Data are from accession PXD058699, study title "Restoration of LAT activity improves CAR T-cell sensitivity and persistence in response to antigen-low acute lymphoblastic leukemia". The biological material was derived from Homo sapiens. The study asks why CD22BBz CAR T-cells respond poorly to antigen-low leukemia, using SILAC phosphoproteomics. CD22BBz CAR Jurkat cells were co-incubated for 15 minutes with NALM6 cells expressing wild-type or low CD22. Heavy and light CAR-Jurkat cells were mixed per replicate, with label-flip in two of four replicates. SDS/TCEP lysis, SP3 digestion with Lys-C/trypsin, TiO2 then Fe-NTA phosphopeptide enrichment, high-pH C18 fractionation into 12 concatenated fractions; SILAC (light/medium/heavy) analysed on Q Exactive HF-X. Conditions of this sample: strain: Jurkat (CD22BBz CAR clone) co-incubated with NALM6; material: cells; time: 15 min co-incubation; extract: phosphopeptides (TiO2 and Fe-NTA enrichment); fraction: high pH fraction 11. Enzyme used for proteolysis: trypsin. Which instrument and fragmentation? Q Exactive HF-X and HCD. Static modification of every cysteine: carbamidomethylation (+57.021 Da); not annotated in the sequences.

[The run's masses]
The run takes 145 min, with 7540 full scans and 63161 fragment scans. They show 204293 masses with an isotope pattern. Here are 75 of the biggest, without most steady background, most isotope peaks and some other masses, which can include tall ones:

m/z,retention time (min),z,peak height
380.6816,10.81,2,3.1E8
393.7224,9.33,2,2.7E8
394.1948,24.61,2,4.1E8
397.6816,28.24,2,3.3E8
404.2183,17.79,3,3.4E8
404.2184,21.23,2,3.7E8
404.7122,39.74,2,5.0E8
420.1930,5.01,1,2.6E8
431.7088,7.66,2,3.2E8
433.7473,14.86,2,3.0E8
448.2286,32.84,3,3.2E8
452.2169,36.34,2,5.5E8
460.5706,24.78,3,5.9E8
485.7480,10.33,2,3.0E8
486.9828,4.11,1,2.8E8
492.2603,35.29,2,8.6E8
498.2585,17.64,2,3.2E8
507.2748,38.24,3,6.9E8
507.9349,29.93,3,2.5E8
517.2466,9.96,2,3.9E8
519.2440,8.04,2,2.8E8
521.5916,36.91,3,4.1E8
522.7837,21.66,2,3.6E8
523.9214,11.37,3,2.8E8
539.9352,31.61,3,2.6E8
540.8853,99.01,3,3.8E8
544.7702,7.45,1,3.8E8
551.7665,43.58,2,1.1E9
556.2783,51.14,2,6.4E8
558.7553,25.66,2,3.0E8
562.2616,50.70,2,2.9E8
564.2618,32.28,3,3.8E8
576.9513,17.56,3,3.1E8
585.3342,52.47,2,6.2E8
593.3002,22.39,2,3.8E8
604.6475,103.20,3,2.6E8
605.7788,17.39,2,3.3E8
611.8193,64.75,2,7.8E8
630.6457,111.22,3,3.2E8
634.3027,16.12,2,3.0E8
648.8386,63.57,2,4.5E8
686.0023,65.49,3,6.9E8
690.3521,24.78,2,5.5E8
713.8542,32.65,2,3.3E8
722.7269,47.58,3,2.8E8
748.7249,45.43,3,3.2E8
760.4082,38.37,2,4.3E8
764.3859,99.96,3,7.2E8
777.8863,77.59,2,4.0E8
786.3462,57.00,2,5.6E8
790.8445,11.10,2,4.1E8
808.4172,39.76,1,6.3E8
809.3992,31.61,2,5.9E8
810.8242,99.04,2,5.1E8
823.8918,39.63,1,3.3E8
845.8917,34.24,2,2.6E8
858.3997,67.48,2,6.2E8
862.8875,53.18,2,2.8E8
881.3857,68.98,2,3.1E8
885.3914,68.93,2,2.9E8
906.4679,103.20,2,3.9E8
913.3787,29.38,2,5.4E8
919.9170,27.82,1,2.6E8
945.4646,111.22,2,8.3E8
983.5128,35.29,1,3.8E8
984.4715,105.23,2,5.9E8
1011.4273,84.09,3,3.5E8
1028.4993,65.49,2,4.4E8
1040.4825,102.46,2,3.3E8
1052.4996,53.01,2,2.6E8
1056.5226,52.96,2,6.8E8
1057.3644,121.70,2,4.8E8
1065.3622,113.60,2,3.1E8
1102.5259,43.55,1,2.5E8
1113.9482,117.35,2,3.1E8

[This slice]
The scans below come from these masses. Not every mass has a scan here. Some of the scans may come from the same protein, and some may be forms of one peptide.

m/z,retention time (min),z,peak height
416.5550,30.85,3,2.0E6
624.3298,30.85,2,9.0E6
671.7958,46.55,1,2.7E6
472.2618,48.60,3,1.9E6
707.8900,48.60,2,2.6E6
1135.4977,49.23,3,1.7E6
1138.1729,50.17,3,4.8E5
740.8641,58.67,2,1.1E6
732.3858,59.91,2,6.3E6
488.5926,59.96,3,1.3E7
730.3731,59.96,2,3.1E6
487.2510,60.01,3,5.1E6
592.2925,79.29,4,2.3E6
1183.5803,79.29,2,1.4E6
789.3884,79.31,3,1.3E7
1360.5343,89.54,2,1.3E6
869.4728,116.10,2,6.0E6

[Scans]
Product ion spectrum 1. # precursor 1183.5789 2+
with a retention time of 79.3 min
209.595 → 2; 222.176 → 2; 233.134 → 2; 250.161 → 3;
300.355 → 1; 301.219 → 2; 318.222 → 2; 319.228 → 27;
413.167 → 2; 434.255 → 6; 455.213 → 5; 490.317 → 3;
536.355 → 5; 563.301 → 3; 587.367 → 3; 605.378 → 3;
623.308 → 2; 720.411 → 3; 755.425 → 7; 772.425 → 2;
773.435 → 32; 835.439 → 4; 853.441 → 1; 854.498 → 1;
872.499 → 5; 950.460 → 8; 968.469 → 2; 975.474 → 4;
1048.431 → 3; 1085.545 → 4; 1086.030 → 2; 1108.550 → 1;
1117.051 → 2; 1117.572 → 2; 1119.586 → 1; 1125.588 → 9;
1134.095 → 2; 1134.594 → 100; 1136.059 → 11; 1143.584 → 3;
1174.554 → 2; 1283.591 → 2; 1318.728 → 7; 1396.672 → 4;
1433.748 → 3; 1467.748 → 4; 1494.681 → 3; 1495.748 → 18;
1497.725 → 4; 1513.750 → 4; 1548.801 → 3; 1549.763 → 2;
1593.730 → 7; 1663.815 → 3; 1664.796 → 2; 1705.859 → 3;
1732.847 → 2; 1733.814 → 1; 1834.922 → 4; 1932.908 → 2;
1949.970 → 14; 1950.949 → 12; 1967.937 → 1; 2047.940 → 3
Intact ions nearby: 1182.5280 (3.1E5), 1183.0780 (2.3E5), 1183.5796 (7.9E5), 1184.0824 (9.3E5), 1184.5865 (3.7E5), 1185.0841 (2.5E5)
Call: SR[+6.0201]GPK[+4.0251]S[+79.9663]DDDGFEIVPIEDPAK[+4.0251] - 0.99
Protein: pre-rRNA 2'-O-ribose RNA methyltransferase FTSJ3 (FTSJ3, Q8IY81)
Fragment annotation: y2 222.176, y3 319.228, y4 434.255, y5 563.301, y7 773.435, y8 872.499, y12 1318.728, y13 1433.748, y14 1548.801, y15 1663.815, b2 250.161, b5 536.355, b9 1048.431, b14 1593.730, b17 1932.908, b18 2047.940, y3-H2O 301.219, y7-H2O 755.425, y8-H2O 854.498, y16-H3PO4 1732.847, b2-NH3 233.134, b6-H3PO4 605.378, b7-H3PO4 720.411, b8-H3PO4 835.439, b9-H3PO4 950.460, b12-H3PO4 1283.591, b13-H3PO4 1396.672, b14-H3PO4 1495.748, b16-H3PO4 1705.859, b16-H3PO4 2+ 853.441, b17-H3PO4 1834.922, b18-H3PO4 1949.970, b18-H3PO4 2+ 975.474, parent-H3PO4 2+ 1134.594, parent-H2O 2+ 1174.554, internal-EDPA 413.167, internal-PIED 455.213, internal-PIEDPA 623.308

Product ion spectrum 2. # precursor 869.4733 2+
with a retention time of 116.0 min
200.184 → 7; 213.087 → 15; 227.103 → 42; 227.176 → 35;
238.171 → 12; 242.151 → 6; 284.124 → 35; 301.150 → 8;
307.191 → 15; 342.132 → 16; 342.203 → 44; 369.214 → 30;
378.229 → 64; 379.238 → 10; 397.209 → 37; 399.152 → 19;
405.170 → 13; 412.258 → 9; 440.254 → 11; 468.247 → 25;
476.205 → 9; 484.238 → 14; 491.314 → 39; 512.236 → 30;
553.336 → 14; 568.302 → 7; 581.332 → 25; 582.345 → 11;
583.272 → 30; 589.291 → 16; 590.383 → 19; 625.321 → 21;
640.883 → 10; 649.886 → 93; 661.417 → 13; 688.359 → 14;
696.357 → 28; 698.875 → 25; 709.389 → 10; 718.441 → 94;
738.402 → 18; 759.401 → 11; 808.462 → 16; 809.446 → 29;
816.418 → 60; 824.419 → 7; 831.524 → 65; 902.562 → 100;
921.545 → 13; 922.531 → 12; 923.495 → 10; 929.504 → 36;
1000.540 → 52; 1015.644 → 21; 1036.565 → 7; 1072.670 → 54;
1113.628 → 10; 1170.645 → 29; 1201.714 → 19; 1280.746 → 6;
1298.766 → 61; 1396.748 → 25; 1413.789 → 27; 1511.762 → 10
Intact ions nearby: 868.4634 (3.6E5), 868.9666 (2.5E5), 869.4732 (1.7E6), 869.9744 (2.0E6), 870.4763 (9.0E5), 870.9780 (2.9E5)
Call: ILDPEGLALGAVIAS[+79.9663]SK[+4.0251] - 0.90 / ILDPEGLALGAVIASS[+79.9663]K[+4.0251] - 0.10
Too few site-determining ions to place the modification firmly.
Protein: pre-rRNA 2'-O-ribose RNA methyltransferase FTSJ3 (FTSJ3, Q8IY81)
Fragment annotation (top candidate): y2 238.171, y3 405.170, y4 476.205, y5 589.291, y6 688.359, y7 759.401, y8 816.418, y9 929.504, y10 1000.540, y11 1113.628, y12 1170.645, y14 1396.748, y14 2+ 698.875, y15 1511.762, b2 227.176, b3 342.203, b5 568.302, b6 625.321, b7 738.402, b8 809.446, b9 922.531, y3-H3PO4 307.191, y4-H3PO4 378.229, y5-H3PO4 491.314, y6-H3PO4 590.383, y7-H3PO4 661.417, y8-H3PO4 718.441, y9-H3PO4 831.524, y10-H3PO4 902.562, y11-H3PO4 1015.644, y12-H3PO4 1072.670, y13-H3PO4 1201.714, y14-H3PO4 1298.766, y14-H3PO4 2+ 649.886, y15-H3PO4 1413.789, internal-DP 213.087, internal-PE 227.103, internal-GLA 242.151, internal-PEG 284.124, internal-DPE 342.132, internal-PEGL 397.209, internal-DPEG 399.152, internal-PEGLA 468.247, internal-PEGLAL 581.332

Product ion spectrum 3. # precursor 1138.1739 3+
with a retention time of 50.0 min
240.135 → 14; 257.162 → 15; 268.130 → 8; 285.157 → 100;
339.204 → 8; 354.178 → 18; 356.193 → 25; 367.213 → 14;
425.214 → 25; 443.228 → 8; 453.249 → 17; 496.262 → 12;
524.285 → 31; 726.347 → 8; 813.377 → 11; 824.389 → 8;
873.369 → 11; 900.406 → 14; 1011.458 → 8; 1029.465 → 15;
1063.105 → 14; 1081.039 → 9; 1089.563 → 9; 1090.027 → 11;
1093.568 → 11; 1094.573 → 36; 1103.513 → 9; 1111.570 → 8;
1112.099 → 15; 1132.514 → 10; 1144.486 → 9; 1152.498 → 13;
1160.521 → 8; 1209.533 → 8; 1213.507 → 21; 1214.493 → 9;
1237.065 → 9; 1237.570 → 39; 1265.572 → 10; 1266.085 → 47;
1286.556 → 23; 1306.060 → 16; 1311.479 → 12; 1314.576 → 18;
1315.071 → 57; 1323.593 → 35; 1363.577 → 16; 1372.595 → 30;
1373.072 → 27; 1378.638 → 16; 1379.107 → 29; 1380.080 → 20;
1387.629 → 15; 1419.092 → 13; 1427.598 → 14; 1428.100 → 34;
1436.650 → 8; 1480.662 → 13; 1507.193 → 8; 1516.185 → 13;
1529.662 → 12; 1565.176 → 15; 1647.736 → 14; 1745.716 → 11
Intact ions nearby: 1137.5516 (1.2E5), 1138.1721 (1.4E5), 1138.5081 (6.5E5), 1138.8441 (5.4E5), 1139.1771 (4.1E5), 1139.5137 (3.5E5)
Call: NAVASVQNGPGGGPSSSSIGSASK[+4.0251]S[+79.9663]DESSTEETDK[+4.0251] - 0.85
Protein: THO complex subunit 2 (THOC2, Q8NI27)
Fragment annotation: y3 367.213, y4 496.262, y6 726.347, y7 813.377, y8 900.406, y9 1029.465, y10 1144.486, y11 1311.479, y16 1745.716, y16 2+ 873.369, y22 2+ 1152.498, y24 2+ 1209.533, y26 2+ 1286.556, y27 2+ 1315.071, b3 285.157, b4 356.193, b5 443.228, y11-H3PO4 1213.507, y16-H3PO4 1647.736, y22-H3PO4 2+ 1103.513, y24-H3PO4 2+ 1160.521, y26-H3PO4 2+ 1237.570, y27-H3PO4 2+ 1266.085, y27-H2O 2+ 1306.060, y28-NH3 2+ 1363.577, y29-NH3 2+ 1427.598, y30-H3PO4 2+ 1436.650, b3-NH3 268.130, b5-H2O 425.214, b6-H2O 524.285, b9-NH3 824.389, b33-H2O 2+ 1565.176, a3 257.162, parent-NH3 3+ 1132.514, y29-NH3 2+ M+1 1428.100

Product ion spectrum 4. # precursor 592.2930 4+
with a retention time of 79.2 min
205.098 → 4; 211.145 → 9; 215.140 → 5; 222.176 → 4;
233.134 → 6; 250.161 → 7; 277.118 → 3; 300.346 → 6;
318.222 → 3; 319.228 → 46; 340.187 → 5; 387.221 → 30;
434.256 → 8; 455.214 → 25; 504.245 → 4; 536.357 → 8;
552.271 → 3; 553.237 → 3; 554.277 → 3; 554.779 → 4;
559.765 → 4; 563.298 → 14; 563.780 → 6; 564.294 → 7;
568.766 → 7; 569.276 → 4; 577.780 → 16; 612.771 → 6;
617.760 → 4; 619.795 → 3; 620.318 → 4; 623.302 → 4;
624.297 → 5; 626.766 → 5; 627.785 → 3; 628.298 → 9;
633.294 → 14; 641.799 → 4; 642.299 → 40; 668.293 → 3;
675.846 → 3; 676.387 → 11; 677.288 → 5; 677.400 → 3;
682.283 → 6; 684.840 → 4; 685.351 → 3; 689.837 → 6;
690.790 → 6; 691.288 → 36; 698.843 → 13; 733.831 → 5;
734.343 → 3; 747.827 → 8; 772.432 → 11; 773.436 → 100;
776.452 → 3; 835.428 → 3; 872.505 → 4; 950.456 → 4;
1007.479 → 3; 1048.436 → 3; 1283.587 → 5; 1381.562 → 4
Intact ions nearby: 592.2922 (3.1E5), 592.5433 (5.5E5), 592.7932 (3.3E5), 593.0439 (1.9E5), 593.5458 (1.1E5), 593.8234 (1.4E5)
The same neutral mass as scan 1, in a different charge state and at about the same time. The peaks in common include that scan's b5, b9, y2, y3, y4, y5, y7 and y8.
Call: SR[+6.0201]GPK[+4.0251]S[+79.9663]DDDGFEIVPIEDPAK[+4.0251] - 0.99
Protein: pre-rRNA 2'-O-ribose RNA methyltransferase FTSJ3 (FTSJ3, Q8IY81)
Fragment annotation: y2 222.176, y3 319.228, y4 434.256, y5 563.298, y6 676.387, y7 773.436, y7 2+ 387.221, y8 872.505, b2 250.161, b5 536.357, b9 1048.436, b10 2+ 553.237, b11 2+ 626.766, b12 1381.562, b12 2+ 691.288, b13 2+ 747.827, b2-NH3 233.134, b6-H2O 685.351, b8-H3PO4 835.428, b9-H3PO4 950.456, b10-H3PO4 1007.479, b10-H3PO4 2+ 504.245, b11-H3PO4 2+ 577.780, b11-H2O 2+ 617.760, b12-H3PO4 1283.587, b12-H3PO4 2+ 642.299, b12-H2O 2+ 682.283, b13-H3PO4 2+ 698.843, internal-GF 205.098, internal-PI 211.145, internal-FE 277.118, internal-PIE 340.187, internal-PIED 455.214, internal-PIEDP 552.271, internal-PIEDPA 623.302

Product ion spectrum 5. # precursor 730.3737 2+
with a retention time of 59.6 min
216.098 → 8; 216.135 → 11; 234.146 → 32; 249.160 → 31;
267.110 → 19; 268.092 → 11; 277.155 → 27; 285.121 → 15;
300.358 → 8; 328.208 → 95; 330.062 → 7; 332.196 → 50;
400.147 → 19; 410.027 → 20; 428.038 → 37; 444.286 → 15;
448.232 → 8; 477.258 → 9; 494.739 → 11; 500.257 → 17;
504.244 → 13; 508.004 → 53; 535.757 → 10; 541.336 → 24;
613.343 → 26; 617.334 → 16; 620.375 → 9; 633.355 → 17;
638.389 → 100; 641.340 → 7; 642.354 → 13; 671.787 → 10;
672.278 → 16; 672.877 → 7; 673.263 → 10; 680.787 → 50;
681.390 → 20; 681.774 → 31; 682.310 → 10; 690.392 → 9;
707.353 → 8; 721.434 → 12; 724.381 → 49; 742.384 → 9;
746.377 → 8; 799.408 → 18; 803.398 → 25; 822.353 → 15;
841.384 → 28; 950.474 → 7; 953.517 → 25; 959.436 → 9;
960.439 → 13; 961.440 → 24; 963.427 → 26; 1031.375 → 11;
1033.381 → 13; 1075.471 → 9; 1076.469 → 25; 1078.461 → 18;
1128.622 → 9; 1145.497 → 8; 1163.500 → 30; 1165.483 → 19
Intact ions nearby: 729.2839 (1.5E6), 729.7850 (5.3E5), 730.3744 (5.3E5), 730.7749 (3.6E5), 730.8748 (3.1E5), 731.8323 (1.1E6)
Call: LYINHT[+79.9663]PPPLSK - 0.99
Protein: THO complex subunit 2 (THOC2, Q8NI27)
Fragment annotation: y2 234.146, y4 444.286, y5 541.336, y6 638.389, y9 2+ 535.757, b2 277.155, b5 641.340, b6 822.353, y2-H2O 216.135, y6-H2O 620.375, b6-H3PO4 724.381, b10-H3PO4 1128.622, a2 249.160, a5 613.343, parent-H3PO4 2+ 681.390

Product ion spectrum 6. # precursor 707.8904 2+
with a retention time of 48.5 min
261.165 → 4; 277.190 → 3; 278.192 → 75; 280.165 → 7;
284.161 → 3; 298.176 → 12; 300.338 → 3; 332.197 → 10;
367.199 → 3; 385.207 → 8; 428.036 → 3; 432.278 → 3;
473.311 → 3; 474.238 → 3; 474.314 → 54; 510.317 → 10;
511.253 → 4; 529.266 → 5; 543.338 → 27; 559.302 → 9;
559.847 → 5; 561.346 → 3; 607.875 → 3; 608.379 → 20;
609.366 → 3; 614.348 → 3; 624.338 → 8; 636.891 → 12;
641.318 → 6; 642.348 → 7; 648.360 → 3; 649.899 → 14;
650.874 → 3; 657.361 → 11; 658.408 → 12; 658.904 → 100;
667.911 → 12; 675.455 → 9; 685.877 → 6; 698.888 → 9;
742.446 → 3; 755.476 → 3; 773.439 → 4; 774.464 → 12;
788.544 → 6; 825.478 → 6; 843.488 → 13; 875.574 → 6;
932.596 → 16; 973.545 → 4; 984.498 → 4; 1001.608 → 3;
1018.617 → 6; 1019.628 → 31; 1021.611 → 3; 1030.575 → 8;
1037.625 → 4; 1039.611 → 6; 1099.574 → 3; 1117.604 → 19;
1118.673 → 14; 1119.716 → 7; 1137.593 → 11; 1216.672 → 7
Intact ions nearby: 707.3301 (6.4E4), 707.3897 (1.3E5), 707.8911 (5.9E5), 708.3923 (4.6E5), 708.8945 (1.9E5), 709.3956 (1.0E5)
Call: TPVSGSLK[+4.0251]S[+79.9663]PVPR[+6.0201] - 0.99
Protein: THO complex subunit 2 (THOC2, Q8NI27)
Fragment annotation: y2 278.192, y4 474.314, y5 641.318, y6 773.439, y8 973.545, y9 1030.575, y10 1117.604, y10 2+ 559.302, y11 1216.672, y12 2+ 657.361, b3 298.176, b4 385.207, b6 529.266, b7 642.348, b8 774.464, b11 1137.593, y2-NH3 261.165, y5-H3PO4 543.338, y6-H3PO4 675.455, y7-H3PO4 788.544, y8-H3PO4 875.574, y9-H3PO4 932.596, y10-H3PO4 1019.628, y10-H2O 1099.574, y10-H3PO4 2+ 510.317, y11-H3PO4 1118.673, y11-H3PO4 2+ 559.847, y12-H3PO4 2+ 608.379, y12-H2O 2+ 648.360, b3-H2O 280.165, b4-H2O 367.199, b6-H2O 511.253, b7-H2O 624.338, b9-H3PO4 843.488, b11-H3PO4 1039.611, a7 614.348, parent-H3PO4 2+ 658.904, parent-H2O 2+ 698.888, internal-PVS 284.161

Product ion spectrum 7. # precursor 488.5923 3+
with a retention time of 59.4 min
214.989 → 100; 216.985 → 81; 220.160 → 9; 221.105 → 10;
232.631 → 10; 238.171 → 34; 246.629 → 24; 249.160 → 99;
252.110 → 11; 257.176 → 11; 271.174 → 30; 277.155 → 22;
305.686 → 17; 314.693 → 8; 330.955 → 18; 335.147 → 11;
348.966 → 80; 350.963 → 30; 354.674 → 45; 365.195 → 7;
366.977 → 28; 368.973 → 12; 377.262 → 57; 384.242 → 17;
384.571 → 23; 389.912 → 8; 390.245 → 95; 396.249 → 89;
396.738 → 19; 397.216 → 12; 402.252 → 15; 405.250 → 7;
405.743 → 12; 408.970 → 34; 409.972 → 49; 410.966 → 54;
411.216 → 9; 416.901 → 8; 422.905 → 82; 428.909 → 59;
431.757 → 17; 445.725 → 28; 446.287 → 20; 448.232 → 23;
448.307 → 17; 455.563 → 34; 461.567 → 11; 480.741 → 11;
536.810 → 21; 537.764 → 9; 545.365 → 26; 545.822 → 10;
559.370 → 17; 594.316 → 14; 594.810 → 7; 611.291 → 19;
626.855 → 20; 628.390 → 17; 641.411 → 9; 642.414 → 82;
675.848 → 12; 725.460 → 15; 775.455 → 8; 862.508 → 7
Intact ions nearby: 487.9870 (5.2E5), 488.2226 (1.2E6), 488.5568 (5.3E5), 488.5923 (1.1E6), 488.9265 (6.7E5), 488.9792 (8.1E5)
Against scan 5, the neutral mass is about 4.02 Da heavier. Shared peaks include scan 5's b2. Shifted by that mass, divided by the ion's charge: scan 5's y2 to 238.171, y4 to 448.307, y5 to 545.365, y6 to 642.414, y9 2+ to 537.764.
Call: LYINHT[+79.9663]PPPLSK[+4.0251] - 0.99
Protein: THO complex subunit 2 (THOC2, Q8NI27)
Fragment annotation: y2 238.171, y4 448.307, y5 545.365, y6 642.414, y8 2+ 480.741, y9 2+ 537.764, y10 2+ 594.316, y11 2+ 675.848, b2 277.155, b3 390.245, y2-H2O 220.160, y7-H3PO4 725.460, y8-H3PO4 862.508, y8-H3PO4 2+ 431.757, y11-H3PO4 2+ 626.855, b7-H3PO4 2+ 411.216, a2 249.160, internal-INH 365.195, internal-PPPL 405.250

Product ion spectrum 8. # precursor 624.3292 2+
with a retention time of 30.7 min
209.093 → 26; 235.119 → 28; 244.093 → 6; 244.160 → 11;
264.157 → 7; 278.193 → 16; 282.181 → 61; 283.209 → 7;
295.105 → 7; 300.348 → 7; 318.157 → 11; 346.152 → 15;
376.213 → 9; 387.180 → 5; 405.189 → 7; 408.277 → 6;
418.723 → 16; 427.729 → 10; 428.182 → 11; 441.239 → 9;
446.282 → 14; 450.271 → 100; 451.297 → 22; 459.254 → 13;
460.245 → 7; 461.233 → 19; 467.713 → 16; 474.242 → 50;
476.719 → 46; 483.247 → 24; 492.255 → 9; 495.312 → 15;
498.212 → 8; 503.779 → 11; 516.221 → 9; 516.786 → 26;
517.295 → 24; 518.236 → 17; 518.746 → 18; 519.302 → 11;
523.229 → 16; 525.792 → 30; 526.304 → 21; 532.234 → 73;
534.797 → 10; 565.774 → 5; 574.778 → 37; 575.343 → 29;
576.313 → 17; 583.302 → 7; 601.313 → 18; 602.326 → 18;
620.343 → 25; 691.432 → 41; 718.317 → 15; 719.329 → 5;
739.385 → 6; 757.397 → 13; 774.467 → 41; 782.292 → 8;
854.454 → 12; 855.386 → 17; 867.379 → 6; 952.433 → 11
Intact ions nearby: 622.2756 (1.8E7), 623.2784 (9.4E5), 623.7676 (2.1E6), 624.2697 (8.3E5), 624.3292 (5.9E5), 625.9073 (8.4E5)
Call: GGEK[+4.0251]T[+79.9663]PVSGSLK[+4.0251] - 0.85
Protein: THO complex subunit 2 (THOC2, Q8NI27)
Fragment annotation: y4 408.277, y5 495.312, y7 691.432, b3 244.093, b4 376.213, y8-H3PO4 774.467, b5-H3PO4 459.254, parent-H3PO4 2+ 575.343

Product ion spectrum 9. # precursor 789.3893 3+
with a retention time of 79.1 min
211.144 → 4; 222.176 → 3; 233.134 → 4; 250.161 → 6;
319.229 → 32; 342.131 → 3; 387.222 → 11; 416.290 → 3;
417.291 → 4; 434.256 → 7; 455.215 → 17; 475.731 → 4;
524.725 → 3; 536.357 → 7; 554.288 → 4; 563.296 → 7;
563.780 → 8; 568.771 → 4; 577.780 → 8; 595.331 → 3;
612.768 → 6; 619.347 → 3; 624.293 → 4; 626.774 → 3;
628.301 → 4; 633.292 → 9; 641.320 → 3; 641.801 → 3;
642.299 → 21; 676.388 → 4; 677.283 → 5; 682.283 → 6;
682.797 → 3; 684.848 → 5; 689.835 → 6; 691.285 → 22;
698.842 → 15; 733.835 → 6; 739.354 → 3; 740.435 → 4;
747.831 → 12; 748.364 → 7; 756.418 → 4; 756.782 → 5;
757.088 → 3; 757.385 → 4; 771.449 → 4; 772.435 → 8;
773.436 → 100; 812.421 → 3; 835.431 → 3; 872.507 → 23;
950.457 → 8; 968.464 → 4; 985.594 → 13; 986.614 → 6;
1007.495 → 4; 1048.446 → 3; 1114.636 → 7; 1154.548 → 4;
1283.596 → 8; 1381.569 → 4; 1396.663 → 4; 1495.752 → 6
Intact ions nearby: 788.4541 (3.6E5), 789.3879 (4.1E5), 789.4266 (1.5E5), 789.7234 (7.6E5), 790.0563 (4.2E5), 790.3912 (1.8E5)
The same neutral mass as scan 1, at another charge and at about the same time. The peaks in common include that scan's b5, b9, y2, y3, y4, y5, y7 and y8.
Call: SR[+6.0201]GPK[+4.0251]S[+79.9663]DDDGFEIVPIEDPAK[+4.0251] - 0.99
Protein: pre-rRNA 2'-O-ribose RNA methyltransferase FTSJ3 (FTSJ3, Q8IY81)
Fragment annotation: y2 222.176, y3 319.229, y4 434.256, y5 563.296, y6 676.388, y7 773.436, y7 2+ 387.222, y8 872.507, y9 985.594, y10 1114.636, b2 250.161, b5 536.357, b9 1048.446, b9 2+ 524.725, b11 2+ 626.774, b12 1381.569, b12 2+ 691.285, b13 2+ 747.831, y7-NH3 756.418, b2-NH3 233.134, b8-H3PO4 835.431, b9-H3PO4 950.457, b9-H3PO4 2+ 475.731, b10-H3PO4 1007.495, b11-H3PO4 1154.548, b11-H3PO4 2+ 577.780, b12-H3PO4 1283.596, b12-H3PO4 2+ 642.299, b12-H2O 2+ 682.283, b13-H3PO4 1396.663, b13-H3PO4 2+ 698.842, b14-H3PO4 1495.752, internal-PI 211.144, internal-EDP 342.131, internal-PIED 455.215

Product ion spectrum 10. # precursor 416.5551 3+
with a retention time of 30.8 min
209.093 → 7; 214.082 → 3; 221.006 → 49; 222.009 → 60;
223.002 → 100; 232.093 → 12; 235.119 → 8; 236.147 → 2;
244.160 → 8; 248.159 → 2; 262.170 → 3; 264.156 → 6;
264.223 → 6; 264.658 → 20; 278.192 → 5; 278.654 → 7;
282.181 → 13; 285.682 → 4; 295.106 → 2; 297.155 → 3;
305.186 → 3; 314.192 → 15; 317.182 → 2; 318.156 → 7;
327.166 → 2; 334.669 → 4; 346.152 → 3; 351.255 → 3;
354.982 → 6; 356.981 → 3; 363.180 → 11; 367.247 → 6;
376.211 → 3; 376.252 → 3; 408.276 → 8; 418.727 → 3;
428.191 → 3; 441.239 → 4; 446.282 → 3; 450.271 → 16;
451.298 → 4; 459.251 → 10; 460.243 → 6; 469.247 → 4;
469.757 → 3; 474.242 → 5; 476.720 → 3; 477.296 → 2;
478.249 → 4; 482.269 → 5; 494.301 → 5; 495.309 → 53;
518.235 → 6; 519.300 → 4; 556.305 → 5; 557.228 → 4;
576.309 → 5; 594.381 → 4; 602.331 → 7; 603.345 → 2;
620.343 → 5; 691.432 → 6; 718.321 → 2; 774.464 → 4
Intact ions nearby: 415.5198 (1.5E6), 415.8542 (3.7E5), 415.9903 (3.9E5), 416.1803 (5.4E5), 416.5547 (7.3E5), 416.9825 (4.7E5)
The same neutral mass as scan 8, in a different charge state and at about the same time. Recurring here: scan 8's b4, y4, y5 and y7.
Call: GGEK[+4.0251]T[+79.9663]PVSGSLK[+4.0251] - 0.99
Protein: THO complex subunit 2 (THOC2, Q8NI27)
Fragment annotation: y2 264.223, y3 351.255, y4 408.276, y5 495.309, y5 2+ 248.159, y6 594.381, y7 691.432, b4 376.211, b5 557.228, y5-H2O 477.296, y8-H3PO4 774.464, b5-H3PO4 459.251, b6-H3PO4 556.305, b6-H3PO4 2+ 278.654, internal-SGS-H2O 214.082, internal-SGS 232.093

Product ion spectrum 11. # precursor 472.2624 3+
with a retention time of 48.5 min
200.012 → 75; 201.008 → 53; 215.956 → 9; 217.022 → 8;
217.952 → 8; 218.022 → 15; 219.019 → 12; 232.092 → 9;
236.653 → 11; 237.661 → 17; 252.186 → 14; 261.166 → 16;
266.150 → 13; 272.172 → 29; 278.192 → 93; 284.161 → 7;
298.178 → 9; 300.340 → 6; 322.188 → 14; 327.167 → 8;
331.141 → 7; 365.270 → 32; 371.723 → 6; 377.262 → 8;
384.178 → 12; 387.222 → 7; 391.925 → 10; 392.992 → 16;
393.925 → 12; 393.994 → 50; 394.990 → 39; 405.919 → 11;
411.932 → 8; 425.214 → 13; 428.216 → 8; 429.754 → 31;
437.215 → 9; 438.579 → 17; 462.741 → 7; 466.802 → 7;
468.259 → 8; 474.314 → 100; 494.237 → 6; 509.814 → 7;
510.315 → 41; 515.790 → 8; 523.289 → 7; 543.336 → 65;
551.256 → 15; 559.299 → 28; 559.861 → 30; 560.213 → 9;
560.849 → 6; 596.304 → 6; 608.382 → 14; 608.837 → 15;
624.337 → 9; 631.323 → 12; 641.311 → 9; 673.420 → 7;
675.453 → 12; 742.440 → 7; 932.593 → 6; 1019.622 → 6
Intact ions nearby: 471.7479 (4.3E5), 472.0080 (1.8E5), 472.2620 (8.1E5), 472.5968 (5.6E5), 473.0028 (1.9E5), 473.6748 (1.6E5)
The same neutral mass as scan 6, at another charge and at about the same time. The peaks in common include scan 6's b3, y2, y4, y5 and y10 2+.
Call: TPVSGSLK[+4.0251]S[+79.9663]PVPR[+6.0201] - 0.99
Protein: THO complex subunit 2 (THOC2, Q8NI27)
Fragment annotation: y2 278.192, y3 377.262, y4 474.314, y4 2+ 237.661, y5 641.311, y6 2+ 387.222, y9 2+ 515.790, y10 2+ 559.299, y11 2+ 608.837, y12 3+ 438.579, b3 298.178, y2-NH3 261.166, y5-H3PO4 543.336, y5-H3PO4 2+ 272.172, y6-H3PO4 675.453, y9-H3PO4 932.593, y9-H3PO4 2+ 466.802, y10-H3PO4 1019.622, y10-H3PO4 2+ 510.315, y12-H3PO4 2+ 608.382, b7-H2O 624.337, internal-SGS 232.092, internal-PVS-H2O 266.150, internal-PVS 284.161, internal-PVSGS 428.216

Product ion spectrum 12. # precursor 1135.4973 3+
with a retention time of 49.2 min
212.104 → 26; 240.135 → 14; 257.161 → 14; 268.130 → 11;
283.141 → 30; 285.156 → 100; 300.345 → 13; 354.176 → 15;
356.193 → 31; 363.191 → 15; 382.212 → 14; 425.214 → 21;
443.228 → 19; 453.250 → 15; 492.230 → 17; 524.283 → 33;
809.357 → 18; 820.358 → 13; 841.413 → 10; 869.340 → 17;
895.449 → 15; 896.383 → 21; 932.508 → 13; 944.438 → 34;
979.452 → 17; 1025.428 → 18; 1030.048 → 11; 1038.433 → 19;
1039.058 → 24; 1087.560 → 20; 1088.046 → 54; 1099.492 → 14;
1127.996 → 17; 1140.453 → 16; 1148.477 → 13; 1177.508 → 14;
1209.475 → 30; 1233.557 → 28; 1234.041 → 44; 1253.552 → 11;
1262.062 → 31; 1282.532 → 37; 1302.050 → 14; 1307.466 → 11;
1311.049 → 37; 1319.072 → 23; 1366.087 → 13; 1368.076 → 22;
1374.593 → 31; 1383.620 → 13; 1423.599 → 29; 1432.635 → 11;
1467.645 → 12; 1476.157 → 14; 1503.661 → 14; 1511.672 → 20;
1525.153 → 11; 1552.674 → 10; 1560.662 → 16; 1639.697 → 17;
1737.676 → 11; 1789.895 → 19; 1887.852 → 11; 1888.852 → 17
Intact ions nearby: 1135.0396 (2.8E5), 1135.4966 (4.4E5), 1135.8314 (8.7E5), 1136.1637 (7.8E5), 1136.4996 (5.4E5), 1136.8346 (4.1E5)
Against scan 3, the neutral mass is about 8.03 Da lighter. Shared peaks include scan 3's b3, b4 and b5. Moved by the same mass, divided by the ion's charge: that scan's y16 to 1737.676, y16 2+ to 869.340, y22 2+ to 1148.477, y26 2+ to 1282.532, y27 2+ to 1311.049.
Call: NAVASVQNGPGGGPSSSSIGSASKS[+79.9663]DESSTEETDK - 0.85
Protein: THO complex subunit 2 (THOC2, Q8NI27)
Fragment annotation: y3 363.191, y4 492.230, y7 809.357, y8 896.383, y9 1025.428, y10 1140.453, y11 1307.466, y16 1737.676, y16 2+ 869.340, y22 2+ 1148.477, y26 2+ 1282.532, y27 2+ 1311.049, y28 2+ 1368.076, y31 2+ 1525.153, y32 2+ 1560.662, b3 285.156, b4 356.193, b5 443.228, b9 841.413, y11-H3PO4 1209.475, y16-H3PO4 1639.697, y16-H3PO4 2+ 820.358, y22-H3PO4 2+ 1099.492, y23-H3PO4 2+ 1127.996, y26-H3PO4 2+ 1233.557, y27-H3PO4 2+ 1262.062, y27-H2O 2+ 1302.050, y28-H3PO4 2+ 1319.072, y29-NH3 2+ 1423.599, y30-H3PO4 2+ 1432.635, y31-H3PO4 2+ 1476.157, y32-H3PO4 2+ 1511.672, b3-NH3 268.130, b5-H2O 425.214, b6-H2O 524.283, b30-H2O 2+ 1383.620, a3 257.161, internal-GPG 212.104

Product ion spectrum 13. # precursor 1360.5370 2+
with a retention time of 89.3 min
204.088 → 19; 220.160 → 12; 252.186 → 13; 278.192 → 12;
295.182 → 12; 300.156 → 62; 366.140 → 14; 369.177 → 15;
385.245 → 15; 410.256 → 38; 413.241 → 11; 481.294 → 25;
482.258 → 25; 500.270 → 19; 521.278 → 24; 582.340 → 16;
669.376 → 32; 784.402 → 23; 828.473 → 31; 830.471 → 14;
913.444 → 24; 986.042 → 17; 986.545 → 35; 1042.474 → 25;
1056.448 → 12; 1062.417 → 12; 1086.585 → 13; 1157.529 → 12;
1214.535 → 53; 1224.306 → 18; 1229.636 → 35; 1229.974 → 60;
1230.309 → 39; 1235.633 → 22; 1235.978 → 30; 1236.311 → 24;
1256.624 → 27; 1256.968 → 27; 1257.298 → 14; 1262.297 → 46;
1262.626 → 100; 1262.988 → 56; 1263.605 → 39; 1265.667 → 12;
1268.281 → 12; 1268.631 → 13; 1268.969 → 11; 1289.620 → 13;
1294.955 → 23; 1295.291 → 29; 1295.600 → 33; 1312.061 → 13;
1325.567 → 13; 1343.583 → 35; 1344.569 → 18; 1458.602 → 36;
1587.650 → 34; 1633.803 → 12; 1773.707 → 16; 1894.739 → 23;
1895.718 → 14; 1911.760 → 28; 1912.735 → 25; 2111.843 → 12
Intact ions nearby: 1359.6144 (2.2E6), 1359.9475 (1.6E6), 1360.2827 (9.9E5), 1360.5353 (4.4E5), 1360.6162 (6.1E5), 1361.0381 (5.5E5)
Call: ALDISLS[+79.9663]S[+79.9663]GEEDEGDEEDSTAGTTK[+4.0251] - 0.70 / ALDIS[+79.9663]LS[+79.9663]SGEEDEGDEEDSTAGTTK[+4.0251] - 0.15 / ALDIS[+79.9663]LSS[+79.9663]GEEDEGDEEDSTAGTTK[+4.0251] - 0.10
Too few site-determining ions to place the modification firmly.
Protein: pre-rRNA 2'-O-ribose RNA methyltransferase FTSJ3 (FTSJ3, Q8IY81)
Fragment annotation (top candidate): y2 252.186, y4 410.256, y5 481.294, y6 582.340, y7 669.376, y8 784.402, y9 913.444, y10 1042.474, y11 1157.529, y12 1214.535, y13 1343.583, y14 1458.602, y15 1587.650, y17 1773.707, b3 300.156, b4 413.241, b5 500.270, y13-H2O 1325.567, b5-H2O 482.258, a4 385.245

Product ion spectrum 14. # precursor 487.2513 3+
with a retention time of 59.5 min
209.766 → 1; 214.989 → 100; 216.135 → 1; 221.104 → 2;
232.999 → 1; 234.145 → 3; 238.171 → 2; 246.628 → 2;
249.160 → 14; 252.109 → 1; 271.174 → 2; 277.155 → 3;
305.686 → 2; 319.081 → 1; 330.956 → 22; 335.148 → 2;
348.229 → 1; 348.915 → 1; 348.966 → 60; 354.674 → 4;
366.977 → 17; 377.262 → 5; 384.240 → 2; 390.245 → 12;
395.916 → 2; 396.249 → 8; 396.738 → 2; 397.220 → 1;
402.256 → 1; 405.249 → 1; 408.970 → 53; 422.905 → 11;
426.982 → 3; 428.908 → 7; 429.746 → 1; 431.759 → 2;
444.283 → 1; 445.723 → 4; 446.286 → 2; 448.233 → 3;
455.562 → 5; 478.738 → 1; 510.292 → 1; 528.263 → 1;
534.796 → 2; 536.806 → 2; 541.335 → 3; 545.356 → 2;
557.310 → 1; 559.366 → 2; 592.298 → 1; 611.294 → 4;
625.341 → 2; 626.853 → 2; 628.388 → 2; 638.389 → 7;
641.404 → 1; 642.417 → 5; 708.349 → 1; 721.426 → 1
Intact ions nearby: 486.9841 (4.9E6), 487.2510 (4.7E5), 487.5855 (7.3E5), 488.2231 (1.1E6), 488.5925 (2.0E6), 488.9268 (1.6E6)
Same neutral mass as scan 5, at another charge and at about the same time. Recurring here: that scan's b2, y2, y4, y5 and y6.
Call: LYINHT[+79.9663]PPPLSK - 0.90
Protein: THO complex subunit 2 (THOC2, Q8NI27)
Fragment annotation: y2 234.145, y4 444.283, y5 541.335, y5 2+ 271.174, y6 638.389, y8 2+ 478.738, y10 2+ 592.298, b2 277.155, y2-H2O 216.135, y7-H3PO4 721.426, y8-H3PO4 2+ 429.746, a2 249.160

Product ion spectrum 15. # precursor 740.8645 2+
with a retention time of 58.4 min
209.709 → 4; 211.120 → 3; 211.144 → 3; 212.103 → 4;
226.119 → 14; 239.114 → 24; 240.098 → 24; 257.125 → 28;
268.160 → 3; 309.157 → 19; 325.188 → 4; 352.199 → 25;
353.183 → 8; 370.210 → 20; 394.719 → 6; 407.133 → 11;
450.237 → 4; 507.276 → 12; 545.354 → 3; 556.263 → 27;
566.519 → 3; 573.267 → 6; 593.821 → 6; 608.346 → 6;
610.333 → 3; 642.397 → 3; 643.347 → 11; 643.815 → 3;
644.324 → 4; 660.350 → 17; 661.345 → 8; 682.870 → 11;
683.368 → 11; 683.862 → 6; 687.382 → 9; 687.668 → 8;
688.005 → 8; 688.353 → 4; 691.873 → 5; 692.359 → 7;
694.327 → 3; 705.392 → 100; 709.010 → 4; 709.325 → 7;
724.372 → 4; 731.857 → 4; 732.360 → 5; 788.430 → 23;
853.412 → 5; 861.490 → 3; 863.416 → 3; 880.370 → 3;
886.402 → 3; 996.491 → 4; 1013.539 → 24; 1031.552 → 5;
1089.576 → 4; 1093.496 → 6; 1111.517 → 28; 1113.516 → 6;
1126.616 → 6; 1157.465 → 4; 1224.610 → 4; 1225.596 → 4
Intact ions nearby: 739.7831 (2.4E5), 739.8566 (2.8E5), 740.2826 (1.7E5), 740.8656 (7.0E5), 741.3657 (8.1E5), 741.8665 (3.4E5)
Call: QQLPQT[+79.9663]PPSCLK[+4.0251] - 0.90
Protein: pre-rRNA 2'-O-ribose RNA methyltransferase FTSJ3 (FTSJ3, Q8IY81)
Fragment annotation: y5 608.346, y6 705.392, y7 886.402, y9 1111.517, y9 2+ 556.263, y10 1224.610, b2 257.125, b3 370.210, y6-H2O 687.382, y7-H3PO4 788.430, y7-H3PO4 2+ 394.719, y9-H3PO4 1013.539, y9-H2O 1093.496, y9-H3PO4 2+ 507.276, y10-H3PO4 1126.616, b2-H2O 239.114, b2-NH3 240.098, b3-H2O 352.199, b3-NH3 353.183, b4-NH3 450.237, parent-H3PO4 2+ 691.873, parent-H2O 2+ 731.857, parent-NH3 2+ 732.360, internal-LP 211.144, internal-PQ 226.119, internal-PQT[+79.9663] 407.133

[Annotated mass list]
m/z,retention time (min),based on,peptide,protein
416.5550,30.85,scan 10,GGEK[+4.0251]T[+79.9663]PVSGSLK[+4.0251],THOC2
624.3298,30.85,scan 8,GGEK[+4.0251]T[+79.9663]PVSGSLK[+4.0251],THOC2
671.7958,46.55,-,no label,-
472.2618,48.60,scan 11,TPVSGSLK[+4.0251]S[+79.9663]PVPR[+6.0201],THOC2
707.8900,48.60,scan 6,TPVSGSLK[+4.0251]S[+79.9663]PVPR[+6.0201],THOC2
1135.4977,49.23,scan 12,NAVASVQNGPGGGPSSSSIGSASKS[+79.9663]DESSTEETDK,THOC2
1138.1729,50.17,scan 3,NAVASVQNGPGGGPSSSSIGSASK[+4.0251]S[+79.9663]DESSTEETDK[+4.0251],THOC2
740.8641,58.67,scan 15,QQLPQT[+79.9663]PPSCLK[+4.0251],FTSJ3
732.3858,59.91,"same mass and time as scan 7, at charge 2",LYINHT[+79.9663]PPPLSK[+4.0251],THOC2
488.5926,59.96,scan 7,LYINHT[+79.9663]PPPLSK[+4.0251],THOC2
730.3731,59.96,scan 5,LYINHT[+79.9663]PPPLSK,THOC2
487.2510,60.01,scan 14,LYINHT[+79.9663]PPPLSK,THOC2
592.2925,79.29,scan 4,SR[+6.0201]GPK[+4.0251]S[+79.9663]DDDGFEIVPIEDPAK[+4.0251],FTSJ3
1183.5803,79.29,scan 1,SR[+6.0201]GPK[+4.0251]S[+79.9663]DDDGFEIVPIEDPAK[+4.0251],FTSJ3
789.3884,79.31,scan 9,SR[+6.0201]GPK[+4.0251]S[+79.9663]DDDGFEIVPIEDPAK[+4.0251],FTSJ3
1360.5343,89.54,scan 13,ALDISLS[+79.9663]S[+79.9663]GEEDEGDEEDSTAGTTK[+4.0251] (site uncertain),FTSJ3
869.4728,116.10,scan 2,ILDPEGLALGAVIAS[+79.9663]SK[+4.0251] (site uncertain),FTSJ3

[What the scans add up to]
- Scans 1, 2, 4, 9, 13 and 15: 4 peptides of pre-rRNA 2'-O-ribose RNA methyltransferase FTSJ3 (FTSJ3, Q8IY81). These scans cover residues 329-353, 568-579, 639-659 and 662-678 of its 847 residues.
- Scans 3, 5, 6, 7, 8, 10, 11, 12 and 14: 4 peptides of THO complex subunit 2 (THOC2, Q8NI27). These scans cover residues 1195-1229, 1381-1397 and 1438-1449 of its 1593 residues.